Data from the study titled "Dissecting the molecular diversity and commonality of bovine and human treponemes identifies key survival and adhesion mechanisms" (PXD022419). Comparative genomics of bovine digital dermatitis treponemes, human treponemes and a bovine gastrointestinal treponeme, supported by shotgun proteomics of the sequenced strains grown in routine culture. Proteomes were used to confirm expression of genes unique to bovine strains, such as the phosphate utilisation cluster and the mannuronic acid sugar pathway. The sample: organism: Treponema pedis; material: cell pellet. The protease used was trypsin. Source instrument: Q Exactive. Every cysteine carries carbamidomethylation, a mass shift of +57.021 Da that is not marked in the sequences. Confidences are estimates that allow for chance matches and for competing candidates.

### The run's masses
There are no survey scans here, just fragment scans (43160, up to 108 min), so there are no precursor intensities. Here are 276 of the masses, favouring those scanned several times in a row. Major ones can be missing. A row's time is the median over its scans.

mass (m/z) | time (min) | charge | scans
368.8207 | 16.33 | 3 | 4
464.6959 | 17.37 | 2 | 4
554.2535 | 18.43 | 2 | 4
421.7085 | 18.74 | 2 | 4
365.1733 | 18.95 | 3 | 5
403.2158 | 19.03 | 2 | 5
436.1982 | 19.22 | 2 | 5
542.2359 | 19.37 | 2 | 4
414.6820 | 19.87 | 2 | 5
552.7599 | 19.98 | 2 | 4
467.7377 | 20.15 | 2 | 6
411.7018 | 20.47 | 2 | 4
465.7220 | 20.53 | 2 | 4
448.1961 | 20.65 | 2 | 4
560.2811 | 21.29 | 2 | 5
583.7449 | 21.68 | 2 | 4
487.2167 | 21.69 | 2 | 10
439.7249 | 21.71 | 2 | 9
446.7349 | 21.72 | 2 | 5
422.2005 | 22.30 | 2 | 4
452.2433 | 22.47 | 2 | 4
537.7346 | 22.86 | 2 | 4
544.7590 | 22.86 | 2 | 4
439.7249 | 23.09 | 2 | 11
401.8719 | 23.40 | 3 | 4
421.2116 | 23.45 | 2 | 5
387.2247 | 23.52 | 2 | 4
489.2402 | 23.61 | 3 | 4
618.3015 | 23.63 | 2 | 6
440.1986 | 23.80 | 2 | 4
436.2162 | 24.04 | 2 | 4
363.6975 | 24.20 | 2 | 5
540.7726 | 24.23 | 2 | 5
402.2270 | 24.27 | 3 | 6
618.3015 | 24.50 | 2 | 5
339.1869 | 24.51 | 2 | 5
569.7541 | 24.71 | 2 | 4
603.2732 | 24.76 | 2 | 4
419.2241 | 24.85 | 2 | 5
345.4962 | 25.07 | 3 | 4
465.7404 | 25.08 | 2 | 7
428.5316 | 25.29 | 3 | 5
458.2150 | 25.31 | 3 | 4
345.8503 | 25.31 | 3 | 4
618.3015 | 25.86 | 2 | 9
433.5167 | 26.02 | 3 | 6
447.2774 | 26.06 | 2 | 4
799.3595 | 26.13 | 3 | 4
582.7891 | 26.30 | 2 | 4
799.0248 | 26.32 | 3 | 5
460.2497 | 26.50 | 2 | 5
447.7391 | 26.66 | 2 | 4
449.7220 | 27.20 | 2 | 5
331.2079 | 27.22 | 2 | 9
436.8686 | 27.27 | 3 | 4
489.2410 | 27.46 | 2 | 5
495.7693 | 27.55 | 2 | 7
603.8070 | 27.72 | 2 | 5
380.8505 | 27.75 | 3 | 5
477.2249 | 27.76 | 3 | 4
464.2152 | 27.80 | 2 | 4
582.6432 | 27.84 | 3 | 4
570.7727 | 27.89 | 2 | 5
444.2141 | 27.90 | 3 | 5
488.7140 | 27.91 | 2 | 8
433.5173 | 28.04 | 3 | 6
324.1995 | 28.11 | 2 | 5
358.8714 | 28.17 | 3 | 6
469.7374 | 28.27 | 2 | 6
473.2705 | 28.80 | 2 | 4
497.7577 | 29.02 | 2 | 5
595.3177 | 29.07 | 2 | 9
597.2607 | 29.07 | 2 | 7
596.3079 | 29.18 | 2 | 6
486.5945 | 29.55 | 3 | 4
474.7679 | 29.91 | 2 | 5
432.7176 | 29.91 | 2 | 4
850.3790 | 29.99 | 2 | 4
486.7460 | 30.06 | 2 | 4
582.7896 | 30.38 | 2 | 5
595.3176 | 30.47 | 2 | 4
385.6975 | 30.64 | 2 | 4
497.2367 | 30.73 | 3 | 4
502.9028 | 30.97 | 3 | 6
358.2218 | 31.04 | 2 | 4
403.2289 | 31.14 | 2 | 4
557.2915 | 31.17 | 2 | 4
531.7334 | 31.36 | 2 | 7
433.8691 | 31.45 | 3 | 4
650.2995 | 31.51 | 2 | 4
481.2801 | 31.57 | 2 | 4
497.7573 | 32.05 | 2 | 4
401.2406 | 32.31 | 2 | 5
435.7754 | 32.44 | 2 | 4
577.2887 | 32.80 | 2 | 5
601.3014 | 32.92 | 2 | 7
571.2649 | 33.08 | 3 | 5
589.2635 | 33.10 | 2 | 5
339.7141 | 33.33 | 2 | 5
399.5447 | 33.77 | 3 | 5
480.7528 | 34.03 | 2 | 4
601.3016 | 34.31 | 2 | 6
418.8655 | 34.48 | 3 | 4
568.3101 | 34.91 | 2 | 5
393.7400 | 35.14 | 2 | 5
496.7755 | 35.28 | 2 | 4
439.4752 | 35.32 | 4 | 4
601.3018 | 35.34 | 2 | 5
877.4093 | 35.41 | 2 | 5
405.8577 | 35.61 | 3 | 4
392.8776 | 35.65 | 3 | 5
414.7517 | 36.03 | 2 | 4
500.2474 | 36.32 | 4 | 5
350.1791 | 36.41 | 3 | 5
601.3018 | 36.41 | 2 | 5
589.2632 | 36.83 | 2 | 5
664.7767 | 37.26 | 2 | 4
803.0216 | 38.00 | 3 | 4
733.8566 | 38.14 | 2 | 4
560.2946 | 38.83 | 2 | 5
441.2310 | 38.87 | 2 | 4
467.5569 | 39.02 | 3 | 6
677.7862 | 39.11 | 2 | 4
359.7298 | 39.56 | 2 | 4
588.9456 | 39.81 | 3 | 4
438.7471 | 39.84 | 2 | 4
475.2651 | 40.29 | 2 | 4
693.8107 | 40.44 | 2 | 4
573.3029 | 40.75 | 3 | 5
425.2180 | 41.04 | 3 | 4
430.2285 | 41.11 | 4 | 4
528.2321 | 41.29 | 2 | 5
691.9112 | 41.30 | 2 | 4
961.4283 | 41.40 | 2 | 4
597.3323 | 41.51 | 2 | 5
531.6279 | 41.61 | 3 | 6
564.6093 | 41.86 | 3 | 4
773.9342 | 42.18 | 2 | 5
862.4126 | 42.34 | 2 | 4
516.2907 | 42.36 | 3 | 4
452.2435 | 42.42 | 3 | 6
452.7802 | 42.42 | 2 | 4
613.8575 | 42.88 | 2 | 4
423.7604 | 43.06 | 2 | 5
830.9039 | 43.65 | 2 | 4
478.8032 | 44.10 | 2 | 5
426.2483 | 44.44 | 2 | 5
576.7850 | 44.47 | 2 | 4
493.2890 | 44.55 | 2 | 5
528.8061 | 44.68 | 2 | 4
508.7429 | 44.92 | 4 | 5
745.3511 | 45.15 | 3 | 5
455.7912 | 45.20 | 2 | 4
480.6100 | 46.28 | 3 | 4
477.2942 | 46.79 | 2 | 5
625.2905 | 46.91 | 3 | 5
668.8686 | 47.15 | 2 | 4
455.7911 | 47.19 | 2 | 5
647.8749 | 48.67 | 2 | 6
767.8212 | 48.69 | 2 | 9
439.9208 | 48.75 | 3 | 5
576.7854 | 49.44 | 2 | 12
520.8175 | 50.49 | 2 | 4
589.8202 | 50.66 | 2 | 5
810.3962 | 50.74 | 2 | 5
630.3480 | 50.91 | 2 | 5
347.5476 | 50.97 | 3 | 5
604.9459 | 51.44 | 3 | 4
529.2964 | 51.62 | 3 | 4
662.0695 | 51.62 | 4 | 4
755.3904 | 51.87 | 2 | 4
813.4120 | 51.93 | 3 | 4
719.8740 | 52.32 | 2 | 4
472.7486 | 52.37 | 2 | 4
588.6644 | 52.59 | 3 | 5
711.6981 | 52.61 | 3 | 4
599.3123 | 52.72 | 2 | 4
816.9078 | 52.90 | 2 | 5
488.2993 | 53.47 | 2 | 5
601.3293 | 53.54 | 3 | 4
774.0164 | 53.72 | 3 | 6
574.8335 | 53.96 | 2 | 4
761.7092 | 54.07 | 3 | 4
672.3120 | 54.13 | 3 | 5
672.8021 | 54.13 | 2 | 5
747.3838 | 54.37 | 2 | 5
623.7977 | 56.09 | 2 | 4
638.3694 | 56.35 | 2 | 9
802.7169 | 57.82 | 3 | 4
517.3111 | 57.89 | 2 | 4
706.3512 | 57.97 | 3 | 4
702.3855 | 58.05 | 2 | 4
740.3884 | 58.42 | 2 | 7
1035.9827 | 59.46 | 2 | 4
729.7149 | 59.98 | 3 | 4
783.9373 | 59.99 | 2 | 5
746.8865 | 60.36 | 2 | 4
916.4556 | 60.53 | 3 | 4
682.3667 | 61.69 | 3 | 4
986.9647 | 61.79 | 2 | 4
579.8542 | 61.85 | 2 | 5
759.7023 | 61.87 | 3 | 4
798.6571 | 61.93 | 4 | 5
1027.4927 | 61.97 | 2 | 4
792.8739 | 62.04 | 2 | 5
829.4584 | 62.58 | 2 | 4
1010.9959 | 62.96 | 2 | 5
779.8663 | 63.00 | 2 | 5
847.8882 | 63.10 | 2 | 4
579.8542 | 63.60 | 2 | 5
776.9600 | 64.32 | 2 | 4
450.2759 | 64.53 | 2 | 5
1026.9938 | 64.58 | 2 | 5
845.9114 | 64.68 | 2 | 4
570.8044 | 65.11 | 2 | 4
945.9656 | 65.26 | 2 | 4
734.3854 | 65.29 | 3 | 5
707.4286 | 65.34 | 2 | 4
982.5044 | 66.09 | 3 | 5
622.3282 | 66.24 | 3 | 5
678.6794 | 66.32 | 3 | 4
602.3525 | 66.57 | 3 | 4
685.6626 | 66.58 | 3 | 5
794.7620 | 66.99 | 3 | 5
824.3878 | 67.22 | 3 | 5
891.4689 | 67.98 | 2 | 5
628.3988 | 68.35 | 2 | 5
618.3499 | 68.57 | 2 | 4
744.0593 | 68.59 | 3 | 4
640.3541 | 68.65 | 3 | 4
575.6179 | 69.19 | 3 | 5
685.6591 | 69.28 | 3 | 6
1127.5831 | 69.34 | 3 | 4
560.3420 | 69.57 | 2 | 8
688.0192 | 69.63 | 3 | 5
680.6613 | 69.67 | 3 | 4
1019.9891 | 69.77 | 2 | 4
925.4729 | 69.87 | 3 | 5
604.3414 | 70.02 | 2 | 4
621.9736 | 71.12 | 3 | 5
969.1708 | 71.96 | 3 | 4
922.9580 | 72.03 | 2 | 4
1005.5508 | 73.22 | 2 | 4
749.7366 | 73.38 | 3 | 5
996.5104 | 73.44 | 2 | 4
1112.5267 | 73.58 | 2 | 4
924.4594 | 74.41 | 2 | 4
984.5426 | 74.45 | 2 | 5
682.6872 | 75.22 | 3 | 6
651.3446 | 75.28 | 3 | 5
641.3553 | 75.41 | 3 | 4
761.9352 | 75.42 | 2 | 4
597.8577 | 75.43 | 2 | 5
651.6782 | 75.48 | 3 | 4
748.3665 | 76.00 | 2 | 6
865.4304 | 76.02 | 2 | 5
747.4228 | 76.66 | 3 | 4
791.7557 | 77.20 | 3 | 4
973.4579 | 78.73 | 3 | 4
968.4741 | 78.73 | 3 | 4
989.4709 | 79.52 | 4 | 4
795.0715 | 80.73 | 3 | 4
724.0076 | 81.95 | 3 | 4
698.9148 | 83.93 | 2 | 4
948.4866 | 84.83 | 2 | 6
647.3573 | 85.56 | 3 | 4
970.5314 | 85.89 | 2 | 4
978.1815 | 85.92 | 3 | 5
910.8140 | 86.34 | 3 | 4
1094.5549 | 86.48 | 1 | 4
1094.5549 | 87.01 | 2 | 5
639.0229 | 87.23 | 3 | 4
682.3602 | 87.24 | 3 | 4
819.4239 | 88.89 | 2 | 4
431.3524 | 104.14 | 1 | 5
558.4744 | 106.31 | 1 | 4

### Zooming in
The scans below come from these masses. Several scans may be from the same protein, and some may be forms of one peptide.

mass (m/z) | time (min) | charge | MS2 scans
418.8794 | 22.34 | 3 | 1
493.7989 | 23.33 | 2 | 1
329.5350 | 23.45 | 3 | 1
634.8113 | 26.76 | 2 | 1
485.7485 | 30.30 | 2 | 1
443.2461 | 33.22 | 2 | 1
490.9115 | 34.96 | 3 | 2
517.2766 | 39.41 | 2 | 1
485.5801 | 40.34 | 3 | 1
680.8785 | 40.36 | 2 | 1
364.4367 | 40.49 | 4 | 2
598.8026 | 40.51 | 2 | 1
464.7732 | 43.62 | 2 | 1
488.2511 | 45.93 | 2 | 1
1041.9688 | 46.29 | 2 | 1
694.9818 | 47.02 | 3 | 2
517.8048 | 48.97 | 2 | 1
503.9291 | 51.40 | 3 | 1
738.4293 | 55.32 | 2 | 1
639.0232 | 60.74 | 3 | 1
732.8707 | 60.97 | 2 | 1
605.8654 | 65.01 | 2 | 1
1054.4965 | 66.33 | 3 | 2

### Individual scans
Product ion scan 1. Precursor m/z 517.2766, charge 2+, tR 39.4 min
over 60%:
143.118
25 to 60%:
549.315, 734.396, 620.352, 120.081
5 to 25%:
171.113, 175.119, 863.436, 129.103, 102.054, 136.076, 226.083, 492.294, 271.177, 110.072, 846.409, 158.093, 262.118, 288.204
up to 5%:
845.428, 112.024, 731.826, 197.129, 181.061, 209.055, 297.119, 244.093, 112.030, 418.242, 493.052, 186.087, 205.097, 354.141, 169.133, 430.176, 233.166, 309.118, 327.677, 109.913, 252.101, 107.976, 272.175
Candidate peptides:
1. GLENAGGFIR (confidence 99%)
Matched peaks: a2 (143.118); y5 (549.315); y7 (734.396); y6 (620.352); Imm-F (120.081); b2 (171.113); y1 (175.119); y8 (863.436); Imm-E (102.054); int EN-18 (226.083); y4 (492.294); y2-17 (271.177); y8-17 (846.409); y1-17 (158.093); int GGF (262.118); y2 (288.204); y8-18 (845.428); int EN (244.093); y3-17 (418.242); int NA (186.087); int GF (205.097)

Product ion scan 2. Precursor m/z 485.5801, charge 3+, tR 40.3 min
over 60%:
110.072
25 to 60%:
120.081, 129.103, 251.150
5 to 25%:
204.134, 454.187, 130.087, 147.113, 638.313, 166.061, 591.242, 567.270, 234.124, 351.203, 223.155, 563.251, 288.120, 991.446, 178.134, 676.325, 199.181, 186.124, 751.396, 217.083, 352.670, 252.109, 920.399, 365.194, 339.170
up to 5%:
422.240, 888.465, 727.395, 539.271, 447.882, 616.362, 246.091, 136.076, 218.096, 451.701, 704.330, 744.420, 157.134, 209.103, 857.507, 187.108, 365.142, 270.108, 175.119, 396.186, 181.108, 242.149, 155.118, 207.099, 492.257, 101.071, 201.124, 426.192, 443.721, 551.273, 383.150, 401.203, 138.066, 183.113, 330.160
Candidate peptides:
1. LHNMAHLSEAFGK (confidence 99%)
Matched peaks: Imm-H (110.072); Imm-F (120.081); y1-18 (129.103); b2 (251.150); y2 (204.134); int HNMA (454.187); y1-17 (130.087); y1 (147.113); y6 (638.313); b5 (567.270); y3 (351.203); a2 (223.155); int SEA (288.120); y2-18 (186.124); y7 (751.396); int SE (217.083); b6^2+ (352.670); int HN (252.109); b3 (365.194); y4 (422.240); y8 (888.465); y12^3+ (447.882); int NM (246.091); int NM-28 (218.096); b6 (704.330); int AH (209.103); y2-17 (187.108); int SEA-18 (270.108); int AH-28 (181.108); int LS (201.124); b8-18^2+ (443.721); int HNM (383.150); int LSEA (401.203); int LS-18 (183.113)

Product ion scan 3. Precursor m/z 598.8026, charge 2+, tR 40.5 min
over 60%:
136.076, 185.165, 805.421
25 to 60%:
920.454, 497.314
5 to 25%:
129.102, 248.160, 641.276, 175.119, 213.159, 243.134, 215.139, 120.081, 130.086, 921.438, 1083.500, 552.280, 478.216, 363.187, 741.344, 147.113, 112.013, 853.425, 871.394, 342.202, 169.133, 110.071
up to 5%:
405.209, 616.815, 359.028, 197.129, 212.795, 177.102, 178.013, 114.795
Candidate peptides:
1. IYDGPVFTER (confidence 95%)
Matched peaks: Imm-Y (136.076); y7 (805.421); y8 (920.454); y1 (175.119); Imm-F (120.081); y9 (1083.500); y4 (552.280); int PV-28 (169.133); y3 (405.209); int PV (197.129)
Likely co-fragmented peptide: VIEIVYDDTK, charge 2, m/z 597.82; its peaks: y1 (147.113); b2 (213.159); y2 (248.160); b3 (342.202); y3 (363.187); y4 (478.216); y5 (641.276); y7 (853.425)

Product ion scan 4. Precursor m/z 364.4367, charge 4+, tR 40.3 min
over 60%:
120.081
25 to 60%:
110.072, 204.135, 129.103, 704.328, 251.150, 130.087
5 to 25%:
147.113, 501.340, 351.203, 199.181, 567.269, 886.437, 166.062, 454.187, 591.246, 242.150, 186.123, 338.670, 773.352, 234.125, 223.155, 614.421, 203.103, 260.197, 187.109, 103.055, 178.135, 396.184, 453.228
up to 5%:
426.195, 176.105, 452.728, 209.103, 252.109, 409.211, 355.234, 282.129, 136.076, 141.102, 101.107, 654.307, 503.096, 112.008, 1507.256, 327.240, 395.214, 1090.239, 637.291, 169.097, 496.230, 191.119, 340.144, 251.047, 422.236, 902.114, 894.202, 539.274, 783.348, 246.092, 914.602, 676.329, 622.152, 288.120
Same neutral mass as scan 2, in a different charge state and at about the same time. Recurring here: that scan's b2, b5, b6, y1, y2, y3 and y4.
Candidate peptides:
1. LHNMAHLSEAFGK (confidence 99%)
Matched peaks: Imm-F (120.081); Imm-H (110.072); y2 (204.135); y1-18 (129.103); b6 (704.328); b2 (251.150); y1-17 (130.087); y1 (147.113); y3 (351.203); b5 (567.269); b8-18 (886.437); int HNMA (454.187); y2-18 (186.123); a2 (223.155); y2-17 (187.109); int MAHL (453.228); y3^2+ (176.105); b8^2+ (452.728); int AH (209.103); int HN (252.109); b7^2+ (409.211); Imm-K (101.107); b4 (496.230); int MAH (340.144); y4 (422.236); a5 (539.274); int NM (246.092); int SEA (288.120)

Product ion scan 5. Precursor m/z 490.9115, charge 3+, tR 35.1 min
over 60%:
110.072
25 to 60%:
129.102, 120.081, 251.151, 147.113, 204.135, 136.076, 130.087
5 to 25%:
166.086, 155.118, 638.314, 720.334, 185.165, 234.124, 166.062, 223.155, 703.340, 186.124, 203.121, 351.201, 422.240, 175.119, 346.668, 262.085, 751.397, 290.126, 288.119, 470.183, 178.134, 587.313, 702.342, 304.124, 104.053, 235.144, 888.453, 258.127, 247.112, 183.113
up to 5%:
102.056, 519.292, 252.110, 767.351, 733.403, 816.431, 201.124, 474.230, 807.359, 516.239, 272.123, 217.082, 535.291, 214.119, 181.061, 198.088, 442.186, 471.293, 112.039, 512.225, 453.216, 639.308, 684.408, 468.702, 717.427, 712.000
Relative to scan 2, the neutral mass is about 15.99 Da heavier. Shared peaks include that scan's b2, y1, y2, y3, y4, y6, y7 and y8. Moved by the same mass, divided by the ion's charge: scan 2's b6 to 720.334, y12^3+ to 453.216.
Candidate peptides:
1. LHNM(ox)AHLSEAFGK (confidence 99%)
Matched peaks: Imm-H (110.072); y1-18 (129.102); Imm-F (120.081); b2 (251.151); y1 (147.113); y2 (204.135); y1-17 (130.087); y6 (638.314); b6 (720.334); a2 (223.155); y2-18 (186.124); y3 (351.201); y4 (422.240); int NM(ox) (262.085); y7 (751.397); int SEA (288.119); int HNM(ox)A (470.183); Imm-M (104.053); y8 (888.453); int LS-18 (183.113); Imm-E (102.056); int HN (252.110); int LS (201.124); b9-18^2+ (516.239); int SE (217.082); b4 (512.225); y12^3+ (453.216)

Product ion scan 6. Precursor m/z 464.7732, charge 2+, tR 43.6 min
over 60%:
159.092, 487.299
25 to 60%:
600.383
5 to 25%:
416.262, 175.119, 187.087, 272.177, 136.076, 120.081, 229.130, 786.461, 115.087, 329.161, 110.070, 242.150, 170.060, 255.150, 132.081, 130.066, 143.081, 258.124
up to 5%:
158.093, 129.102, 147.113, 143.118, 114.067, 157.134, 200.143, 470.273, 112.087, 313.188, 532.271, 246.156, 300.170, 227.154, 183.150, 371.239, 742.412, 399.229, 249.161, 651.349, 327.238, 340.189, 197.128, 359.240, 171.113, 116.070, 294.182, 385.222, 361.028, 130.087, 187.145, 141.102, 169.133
Candidate peptides:
1. AAWIAGIAR (confidence 99%)
Matched peaks: Imm-W (159.092); y5 (487.299); y6 (600.383); y4 (416.262); y1 (175.119); int WI-28 (272.177); y2-17 (229.130); y7 (786.461); a2 (115.087); b3 (329.161); int IAG (242.150); b2 (143.081); int AW (258.124); y1-17 (158.093); int GI-28 (143.118); y5-17 (470.273); Imm-R-17 (112.087); int AGIA (313.188); y2 (246.156); int WI (300.170); y3 (359.240); int GI (171.113); y7-17^2+ (385.222)

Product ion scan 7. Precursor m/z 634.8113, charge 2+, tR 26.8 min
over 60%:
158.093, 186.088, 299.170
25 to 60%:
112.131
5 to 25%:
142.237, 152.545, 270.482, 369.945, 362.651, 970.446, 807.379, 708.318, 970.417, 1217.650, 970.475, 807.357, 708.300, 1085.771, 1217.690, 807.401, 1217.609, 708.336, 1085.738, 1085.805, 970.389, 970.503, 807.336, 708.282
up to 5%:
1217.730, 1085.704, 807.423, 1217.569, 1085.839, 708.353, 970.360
Candidate peptides:
1. NALYVDTNSGSK (confidence 90%)
Matched peaks: a2 (158.093); b2 (186.088); b3 (299.170); y9 (970.446); y8 (807.379); y7 (708.318)

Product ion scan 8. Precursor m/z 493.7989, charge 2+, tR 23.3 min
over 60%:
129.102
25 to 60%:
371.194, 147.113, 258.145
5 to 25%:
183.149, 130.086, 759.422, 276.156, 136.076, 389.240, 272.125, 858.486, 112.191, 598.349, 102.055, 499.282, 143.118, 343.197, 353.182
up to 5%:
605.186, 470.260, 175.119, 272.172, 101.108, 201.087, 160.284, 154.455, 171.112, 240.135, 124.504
Candidate peptides:
1. KVEAAVIEK (confidence 99%)
Matched peaks: y1-18 (129.102); int VEAA (371.194); y1 (147.113); y2-18 (258.145); y1-17 (130.086); y7 (759.422); y2 (276.156); y3 (389.240); int EAA (272.125); y8 (858.486); b6 (598.349); Imm-E (102.055); b5 (499.282); a1 (101.108)

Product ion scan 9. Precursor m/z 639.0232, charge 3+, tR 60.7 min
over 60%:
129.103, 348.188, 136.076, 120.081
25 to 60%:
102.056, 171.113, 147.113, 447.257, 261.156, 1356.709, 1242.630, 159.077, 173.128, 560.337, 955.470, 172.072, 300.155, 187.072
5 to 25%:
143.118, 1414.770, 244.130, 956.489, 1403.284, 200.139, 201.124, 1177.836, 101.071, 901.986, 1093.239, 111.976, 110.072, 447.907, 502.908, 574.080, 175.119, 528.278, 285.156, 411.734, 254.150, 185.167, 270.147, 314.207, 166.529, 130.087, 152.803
Candidate peptides:
1. LGEQIREEISSLIVSNK (confidence 99%)
Matched peaks: y1-18 (129.103); y3 (348.188); Imm-E (102.056); b2 (171.113); y1 (147.113); y4 (447.257); y2 (261.156); b11 (1242.630); y5 (560.337); b3 (300.155); a2 (143.118); y2-17 (244.130); Imm-Q (101.071); int IREE (528.278); int SLI (314.207); y1-17 (130.087)

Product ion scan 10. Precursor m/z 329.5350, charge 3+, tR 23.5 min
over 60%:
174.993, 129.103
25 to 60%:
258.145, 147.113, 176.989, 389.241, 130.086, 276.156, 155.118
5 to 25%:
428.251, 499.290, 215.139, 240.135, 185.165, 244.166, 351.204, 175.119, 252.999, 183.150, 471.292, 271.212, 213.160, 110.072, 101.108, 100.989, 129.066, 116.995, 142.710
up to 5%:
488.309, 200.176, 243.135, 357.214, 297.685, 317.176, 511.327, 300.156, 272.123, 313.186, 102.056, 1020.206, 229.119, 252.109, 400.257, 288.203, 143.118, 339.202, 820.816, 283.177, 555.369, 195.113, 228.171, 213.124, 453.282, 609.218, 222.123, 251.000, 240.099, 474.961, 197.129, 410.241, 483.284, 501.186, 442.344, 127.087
Same neutral mass as scan 8, at another charge and at about the same time. Recurring here: scan 8's b5, y1, y2 and y3.
Candidate peptides:
1. KVEAAVIEK (confidence 99%)
Matched peaks: y1-18 (129.103); y2-18 (258.145); y1 (147.113); y3 (389.241); y1-17 (130.086); y2 (276.156); b4 (428.251); b5 (499.290); a5 (471.292); a1 (101.108); y4 (488.309); a2 (200.176); b3 (357.214); int VEA (300.156); int EAA (272.123); Imm-E (102.056); a4 (400.257); b3-18 (339.202); b2 (228.171); b4-18 (410.241)

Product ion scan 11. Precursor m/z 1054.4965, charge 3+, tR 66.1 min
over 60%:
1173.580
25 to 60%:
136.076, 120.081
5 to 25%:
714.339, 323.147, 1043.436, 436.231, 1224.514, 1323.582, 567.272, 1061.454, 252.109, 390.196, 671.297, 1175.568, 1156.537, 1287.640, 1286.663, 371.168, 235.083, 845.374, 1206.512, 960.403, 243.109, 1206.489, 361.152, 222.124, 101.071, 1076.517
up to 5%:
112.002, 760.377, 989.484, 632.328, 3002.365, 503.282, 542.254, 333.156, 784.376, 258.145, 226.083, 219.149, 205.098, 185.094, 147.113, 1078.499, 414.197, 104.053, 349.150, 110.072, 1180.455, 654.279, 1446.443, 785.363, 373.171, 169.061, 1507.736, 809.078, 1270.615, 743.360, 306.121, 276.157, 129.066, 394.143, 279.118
Candidate peptides:
1. NHALMFMDTYVFGQGYLPSTQQEINEK (confidence 99%)
Matched peaks: y10 (1173.580); Imm-Y (136.076); Imm-F (120.081); b6 (714.339); b3 (323.147); b9-18 (1043.436); b4 (436.231); b10 (1224.514); b11 (1323.582); b5 (567.272); b9 (1061.454); b2 (252.109); y3 (390.196); int PSTQQE (671.297); y10-17 (1156.537); y11 (1286.663); b2-17 (235.083); b7 (845.374); b10-18 (1206.512); b8 (960.403); int GQG (243.109); Imm-Q (101.071); y9 (1076.517); y6 (760.377); y8 (989.484); y5 (632.328); y4 (503.282); int PSTQQ (542.254); int FGQ (333.156); y2-18 (258.145); int FG (205.098); int PS (185.094); y1 (147.113); b19-17^2+ (1078.499); int PSTQ (414.197); Imm-M (104.053); int QGY (349.150); Imm-H (110.072); y3-17 (373.171); y6-17 (743.360); b3-17 (306.121); y2 (276.157); int FMD (394.143); int MF (279.118)

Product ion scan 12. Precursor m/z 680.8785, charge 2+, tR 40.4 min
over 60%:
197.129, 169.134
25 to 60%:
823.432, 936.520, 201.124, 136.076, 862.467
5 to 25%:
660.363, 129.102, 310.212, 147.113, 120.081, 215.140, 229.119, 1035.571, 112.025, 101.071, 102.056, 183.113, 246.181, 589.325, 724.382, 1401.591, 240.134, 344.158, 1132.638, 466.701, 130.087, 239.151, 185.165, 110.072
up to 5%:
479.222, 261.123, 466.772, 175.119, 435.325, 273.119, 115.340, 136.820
Candidate peptides:
1. EVPVIYASNAAVK (confidence 99%)
Matched peaks: y8 (823.432); y9 (936.520); a2 (201.124); Imm-Y (136.076); y7 (660.363); y1-18 (129.102); int PVI (310.212); y1 (147.113); b2 (229.119); y10 (1035.571); a1 (102.056); y2 (246.181); y6 (589.325); int ASNA (344.158); y11 (1132.638); y1-17 (130.087); int ASN (273.119)

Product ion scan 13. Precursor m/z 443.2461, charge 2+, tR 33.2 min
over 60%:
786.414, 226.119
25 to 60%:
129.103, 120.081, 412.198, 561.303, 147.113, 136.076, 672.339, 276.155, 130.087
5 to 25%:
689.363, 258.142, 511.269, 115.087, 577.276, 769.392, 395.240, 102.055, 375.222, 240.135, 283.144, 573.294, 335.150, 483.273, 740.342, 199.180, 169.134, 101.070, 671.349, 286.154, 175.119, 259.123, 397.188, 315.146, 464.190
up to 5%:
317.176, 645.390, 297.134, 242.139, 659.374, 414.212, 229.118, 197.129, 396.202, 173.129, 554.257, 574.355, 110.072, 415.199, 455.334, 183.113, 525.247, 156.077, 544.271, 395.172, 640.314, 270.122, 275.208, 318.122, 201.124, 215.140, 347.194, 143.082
Candidate peptides:
1. VPQWVEK (confidence 99%)
Matched peaks: y6 (786.414); int PQ (226.119); y1-18 (129.103); int PQW (412.198); y4 (561.303); y1 (147.113); y5-17 (672.339); y2 (276.155); y1-17 (130.087); y5 (689.363); y2-18 (258.142); b4 (511.269); y6-17 (769.392); Imm-E (102.055); y3 (375.222); a4 (483.273); a2 (169.134); Imm-Q (101.070); y5-18 (671.349); int WV (286.154); int WVE-18 (397.188); int QW (315.146); int QWV (414.212); int VE (229.118); b2 (197.129); int WVE (415.199); y4-17 (544.271); int PQWVE (640.314); int VE-28 (201.124)

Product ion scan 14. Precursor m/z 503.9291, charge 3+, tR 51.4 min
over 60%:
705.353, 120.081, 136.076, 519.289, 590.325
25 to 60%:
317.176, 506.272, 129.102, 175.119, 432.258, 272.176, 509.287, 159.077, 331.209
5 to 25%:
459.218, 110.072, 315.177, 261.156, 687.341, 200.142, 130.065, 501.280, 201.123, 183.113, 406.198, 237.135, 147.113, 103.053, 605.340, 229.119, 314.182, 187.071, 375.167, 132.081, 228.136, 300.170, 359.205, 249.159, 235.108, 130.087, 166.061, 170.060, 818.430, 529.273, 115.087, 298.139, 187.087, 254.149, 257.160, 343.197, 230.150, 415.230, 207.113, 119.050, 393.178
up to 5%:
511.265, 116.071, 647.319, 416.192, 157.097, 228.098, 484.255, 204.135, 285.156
Candidate peptides:
1. WLSAAYIDASTGVR (confidence 99%)
Matched peaks: y7 (705.353); Imm-Y (136.076); y5 (519.289); y6 (590.325); int GV-28 (129.102); y1 (175.119); y4 (432.258); a2 (272.176); int SA (159.077); y3 (331.209); y7-18 (687.341); y5-18 (501.280); int LS (201.123); int LS-18 (183.113); int ID (229.119); y3-17 (314.182); int DA (187.071); b2 (300.170); a3 (359.205); int AY (235.108); y8 (818.430); b5 (529.273); y2-17 (257.160); int LSAA (343.197); y4-17 (415.230); int AY-28 (207.113); int SAAY (393.178); b5-18 (511.265); int GV (157.097)

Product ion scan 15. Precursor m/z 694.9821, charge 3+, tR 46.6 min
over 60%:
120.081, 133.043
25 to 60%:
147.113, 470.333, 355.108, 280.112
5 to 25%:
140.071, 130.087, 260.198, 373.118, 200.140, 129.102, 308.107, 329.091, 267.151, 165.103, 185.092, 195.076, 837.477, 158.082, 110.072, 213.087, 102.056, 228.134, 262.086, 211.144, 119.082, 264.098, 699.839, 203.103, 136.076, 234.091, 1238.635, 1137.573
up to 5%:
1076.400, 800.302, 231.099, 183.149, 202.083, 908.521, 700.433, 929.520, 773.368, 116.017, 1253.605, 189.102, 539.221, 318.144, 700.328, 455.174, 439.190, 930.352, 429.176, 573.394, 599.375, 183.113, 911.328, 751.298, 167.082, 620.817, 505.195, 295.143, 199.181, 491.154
Candidate peptides:
1. ETCFFCTNDAHTEPLLK (confidence 99%)
Matched peaks: Imm-F (120.081); Imm-C(cam) (133.043); y1 (147.113); y4 (470.333); int CF-28 (280.112); y1-17 (130.087); y2 (260.198); b3-18 (373.118); y1-18 (129.102); int CF (308.107); int FF-28 (267.151); y7 (837.477); Imm-H (110.072); b2-18 (213.087); a1 (102.056); int TC (262.086); int PL (211.144); y12^2+ (699.839); a2 (203.103); int TC-28 (234.091); y11 (1238.635); y10 (1137.573); b2 (231.099); int PL-28 (183.149); y8 (908.521); y6 (700.433); y13^2+ (773.368); int CFF (455.174); y5 (599.375); int FF (295.143); int CTND (491.154)

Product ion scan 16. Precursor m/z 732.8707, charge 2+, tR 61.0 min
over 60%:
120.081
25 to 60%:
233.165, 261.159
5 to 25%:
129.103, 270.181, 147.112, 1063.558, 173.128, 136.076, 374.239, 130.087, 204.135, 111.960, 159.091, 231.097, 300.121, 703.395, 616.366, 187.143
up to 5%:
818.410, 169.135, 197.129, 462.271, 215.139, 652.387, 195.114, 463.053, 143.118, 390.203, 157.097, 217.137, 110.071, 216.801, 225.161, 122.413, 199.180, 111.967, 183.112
Candidate peptides:
1. FLEAWDSEIGLGK (confidence 90%)
Matched peaks: Imm-F (120.081); a2 (233.165); b2 (261.159); y1-18 (129.103); y1 (147.112); y4 (374.239); y1-17 (130.087); y2 (204.135); Imm-W (159.091); y7 (703.395); y6 (616.366); b3 (390.203)

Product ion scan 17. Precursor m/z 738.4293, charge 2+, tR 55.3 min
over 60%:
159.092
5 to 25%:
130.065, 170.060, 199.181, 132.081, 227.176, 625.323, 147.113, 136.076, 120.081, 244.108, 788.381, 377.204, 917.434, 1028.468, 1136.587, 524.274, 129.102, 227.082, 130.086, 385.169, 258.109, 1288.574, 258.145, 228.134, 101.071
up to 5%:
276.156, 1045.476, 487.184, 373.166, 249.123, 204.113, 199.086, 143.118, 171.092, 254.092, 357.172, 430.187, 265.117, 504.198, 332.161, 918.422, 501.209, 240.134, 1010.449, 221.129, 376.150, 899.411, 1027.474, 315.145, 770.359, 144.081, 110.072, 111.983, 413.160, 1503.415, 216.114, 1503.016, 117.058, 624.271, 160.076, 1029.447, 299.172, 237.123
Candidate peptides:
1. LIIGGAENSTFILK (confidence 60%)
Matched peaks: a2 (199.181); b2 (227.176); y1 (147.113); Imm-F (120.081); y11 (1136.587); y1-18 (129.102); y1-17 (130.086)

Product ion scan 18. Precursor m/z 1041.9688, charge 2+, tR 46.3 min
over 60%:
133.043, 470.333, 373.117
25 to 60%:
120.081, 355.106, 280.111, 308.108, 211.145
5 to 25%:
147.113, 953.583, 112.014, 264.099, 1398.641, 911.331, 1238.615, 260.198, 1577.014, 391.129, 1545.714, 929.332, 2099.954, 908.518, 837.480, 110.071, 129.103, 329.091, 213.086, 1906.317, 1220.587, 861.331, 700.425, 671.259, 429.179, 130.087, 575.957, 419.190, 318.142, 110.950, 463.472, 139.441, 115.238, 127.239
Same neutral mass as scan 15, in a different charge state and at about the same time. Recurring here: scan 15's y1, y2, y4, y6, y7, y8 and y11.
Candidate peptides:
1. ETCFFCTNDAHTEPLLK (confidence 99%)
Matched peaks: Imm-C(cam) (133.043); y4 (470.333); b3-18 (373.117); Imm-F (120.081); int CF-28 (280.111); int CF (308.108); int PL (211.145); y1 (147.113); y12 (1398.641); y11 (1238.615); y2 (260.198); b3 (391.129); y13 (1545.714); y8 (908.518); y7 (837.480); Imm-H (110.071); y1-18 (129.103); b2-18 (213.086); y6 (700.425); y1-17 (130.087)

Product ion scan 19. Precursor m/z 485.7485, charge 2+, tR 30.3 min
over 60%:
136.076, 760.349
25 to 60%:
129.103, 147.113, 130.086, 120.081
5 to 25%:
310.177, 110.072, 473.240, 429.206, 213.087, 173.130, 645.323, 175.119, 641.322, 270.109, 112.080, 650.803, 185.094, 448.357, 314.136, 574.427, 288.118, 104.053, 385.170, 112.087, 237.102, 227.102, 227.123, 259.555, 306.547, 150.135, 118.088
Candidate peptides:
1. LPDTAYYK (confidence 95%)
Matched peaks: Imm-Y (136.076); y6 (760.349); y1-18 (129.103); y1 (147.113); y1-17 (130.086); y2 (310.177); y3 (473.240); y7^2+ (429.206); int PD (213.087); y5 (645.323); int DTA-18 (270.109); int PD-28 (185.094); int PDT (314.136); int DTA (288.118); int PDTA (385.170)

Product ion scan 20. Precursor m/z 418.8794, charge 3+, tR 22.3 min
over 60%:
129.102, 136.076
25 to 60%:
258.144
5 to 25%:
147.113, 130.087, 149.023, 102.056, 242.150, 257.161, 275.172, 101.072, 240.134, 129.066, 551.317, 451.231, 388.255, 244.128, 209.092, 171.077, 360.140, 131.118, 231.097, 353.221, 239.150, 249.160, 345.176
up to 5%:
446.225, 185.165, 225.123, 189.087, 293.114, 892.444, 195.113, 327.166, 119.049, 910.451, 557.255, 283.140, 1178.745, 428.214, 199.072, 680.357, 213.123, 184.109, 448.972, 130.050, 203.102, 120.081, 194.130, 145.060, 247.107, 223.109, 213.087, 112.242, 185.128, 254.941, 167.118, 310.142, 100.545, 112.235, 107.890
Candidate peptides:
1. TDKTEEYLQK (confidence 99%)
Matched peaks: y1-18 (129.102); Imm-Y (136.076); y2-17 (258.144); y1 (147.113); y1-17 (130.087); Imm-E (102.056); y2-18 (257.161); y2 (275.172); Imm-Q (101.072); y4 (551.317); y3 (388.255); int TEE (360.140); b3 (345.176); b4 (446.225); a2 (189.087); y7-18 (892.444); b3-18 (327.166); y7 (910.451); b5-18 (557.255); b4-18 (428.214); b2-18 (199.072); y5 (680.357)

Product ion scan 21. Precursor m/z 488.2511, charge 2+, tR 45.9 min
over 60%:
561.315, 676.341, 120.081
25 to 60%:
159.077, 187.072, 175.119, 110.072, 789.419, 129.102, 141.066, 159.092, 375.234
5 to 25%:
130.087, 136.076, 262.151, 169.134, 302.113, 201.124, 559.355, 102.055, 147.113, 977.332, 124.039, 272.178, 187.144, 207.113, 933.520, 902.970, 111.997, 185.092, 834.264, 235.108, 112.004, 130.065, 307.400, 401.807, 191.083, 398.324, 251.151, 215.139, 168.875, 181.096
Candidate peptides:
1. GEIDWLSR (confidence 99%)
Matched peaks: y4 (561.315); y5 (676.341); a2 (159.077); b2 (187.072); y1 (175.119); y6 (789.419); Imm-W (159.092); y3 (375.234); y2 (262.151); int DW (302.113); int LS (201.124); Imm-E (102.055)

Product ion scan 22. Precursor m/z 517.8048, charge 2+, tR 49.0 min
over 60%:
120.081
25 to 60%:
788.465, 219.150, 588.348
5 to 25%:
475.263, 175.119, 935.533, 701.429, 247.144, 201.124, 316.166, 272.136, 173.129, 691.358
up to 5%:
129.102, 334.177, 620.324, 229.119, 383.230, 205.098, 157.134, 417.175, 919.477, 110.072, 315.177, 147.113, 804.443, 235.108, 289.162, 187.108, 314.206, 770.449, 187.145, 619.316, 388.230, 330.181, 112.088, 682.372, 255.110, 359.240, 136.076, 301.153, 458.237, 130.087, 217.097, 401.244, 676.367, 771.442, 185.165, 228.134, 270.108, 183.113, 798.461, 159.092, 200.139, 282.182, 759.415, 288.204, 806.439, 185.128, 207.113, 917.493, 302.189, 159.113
Candidate peptides:
1. VFSLLSVNR (confidence 99%)
Matched peaks: Imm-F (120.081); y7 (788.465); a2 (219.150); y5 (588.348); y4 (475.263); y1 (175.119); y8 (935.533); y6 (701.429); b2 (247.144); int SL (201.124); b3-18 (316.166); y2-17 (272.136); int SL-28 (173.129); b3 (334.177); int FS (235.108); y2 (289.162); int SV (187.108); int SLL (314.206); y7-18 (770.449); y3 (388.230); Imm-R-17 (112.088); int SVN (301.153); y4-17 (458.237); int FS-18 (217.097); y7-17 (771.442); int SL-18 (183.113); int FS-28 (207.113); int SV-28 (159.113)

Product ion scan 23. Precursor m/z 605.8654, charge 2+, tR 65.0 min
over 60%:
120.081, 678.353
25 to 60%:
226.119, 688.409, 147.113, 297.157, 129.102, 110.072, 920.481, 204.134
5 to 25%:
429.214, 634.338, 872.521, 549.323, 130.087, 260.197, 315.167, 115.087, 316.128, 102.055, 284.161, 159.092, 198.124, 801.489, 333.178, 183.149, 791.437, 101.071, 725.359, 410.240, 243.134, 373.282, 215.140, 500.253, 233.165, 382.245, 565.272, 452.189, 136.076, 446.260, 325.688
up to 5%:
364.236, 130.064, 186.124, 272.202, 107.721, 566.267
Candidate peptides:
1. LPQAIWELIK (confidence 99%)
Matched peaks: y5 (688.409); y1 (147.113); int PQA (297.157); y1-18 (129.102); int IWE (429.214); y7 (872.521); y9^2+ (549.323); y1-17 (130.087); y2 (260.197); Imm-E (102.055); Imm-W (159.092); y6 (801.489); a2 (183.149); Imm-Q (101.071); int PQAIWE (725.359); b4 (410.240); y3 (373.282); int AIWE (500.253); a4 (382.245)
Likely co-fragmented peptide: IIHGEGALEFLSTLEGK, charge 3, m/z 605.33; its peaks: y2 (204.134); y3 (333.178); b3 (364.236); y4 (446.260); y6 (634.338); b8 (791.437); b9 (920.481)

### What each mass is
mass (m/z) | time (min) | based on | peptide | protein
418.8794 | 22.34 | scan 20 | TDKTEEYLQK | secY
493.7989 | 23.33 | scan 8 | KVEAAVIEK | Lipoprotein (S6A1W7)
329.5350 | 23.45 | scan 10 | KVEAAVIEK | Lipoprotein (S6A1W7)
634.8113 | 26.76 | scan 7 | NALYVDTNSGSK | Uncharacterized protein (S5ZVS3)
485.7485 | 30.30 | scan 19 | LPDTAYYK | Solute-binding family 5 protein (S6A956)
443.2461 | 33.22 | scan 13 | VPQWVEK | Lipoprotein (S6A1W7)
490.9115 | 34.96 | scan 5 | LHNM(ox)AHLSEAFGK | Lipoprotein (S6A1W7)
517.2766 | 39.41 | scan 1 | GLENAGGFIR | rbfA
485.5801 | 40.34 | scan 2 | LHNMAHLSEAFGK | Lipoprotein (S6A1W7)
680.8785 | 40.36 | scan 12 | EVPVIYASNAAVK | Uncharacterized protein (S5ZVS3)
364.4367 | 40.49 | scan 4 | LHNMAHLSEAFGK | Lipoprotein (S6A1W7)
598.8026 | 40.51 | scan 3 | IYDGPVFTER | Uncharacterized protein (S5ZVS3)
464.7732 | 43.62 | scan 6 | AAWIAGIAR | secY
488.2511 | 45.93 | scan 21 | GEIDWLSR | Solute-binding family 5 protein (S6A956)
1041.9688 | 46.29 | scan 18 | ETCFFCTNDAHTEPLLK | Lipoprotein (S6A1W7)
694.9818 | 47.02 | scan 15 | ETCFFCTNDAHTEPLLK | Lipoprotein (S6A1W7)
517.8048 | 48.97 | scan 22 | VFSLLSVNR | rbfA
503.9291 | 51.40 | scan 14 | WLSAAYIDASTGVR | Lipoprotein (S6A1W7)
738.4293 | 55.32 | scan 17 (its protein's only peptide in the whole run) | LIIGGAENSTFILK (uncertain) | Lipocalin-like domain-containing protein (S6A2X4), if the peptide is right (rests on one peptide)
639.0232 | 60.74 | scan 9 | LGEQIREEISSLIVSNK | rbfA
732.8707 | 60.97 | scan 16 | FLEAWDSEIGLGK | Uncharacterized protein (S5ZVS3)
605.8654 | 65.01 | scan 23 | LPQAIWELIK | secY
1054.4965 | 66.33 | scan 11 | NHALMFMDTYVFGQGYLPSTQQEINEK | Lipoprotein (S6A1W7)

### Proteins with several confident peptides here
- Scans 1, 9 and 22: 3 peptides of Ribosome-binding factor A (rbfA, S5ZQJ4, Treponema pedis). These scans cover residues 9-25, 31-39 and 68-77 of its 126 residues.
- Scans 2, 4, 5, 8, 10, 11, 13, 14, 15 and 18: 6 peptides of Lipoprotein (TPE_2481, S6A1W7, Treponema pedis). These scans cover residues 232-238, 242-258, 300-308, 343-355, 362-375 and 378-404 of its 412 residues.
- Scans 3, 7, 12 and 16: 4 peptides of Uncharacterized protein (TPE_1941, S5ZVS3, Treponema pedis). These scans cover residues 242-251, 438-449, 550-562 and 650-662 of its 706 residues.
- Scans 6, 20 and 23: 3 peptides of Protein translocase subunit SecY (secY, S5ZR08, Treponema pedis). These scans cover residues 185-194, 286-294 and 344-353 of its 432 residues.
- Scans 19 and 21: 2 peptides of Solute-binding family 5 protein (TPE_2517, S6A956, Treponema pedis). These scans cover residues 264-271 and 374-381 of its 538 residues.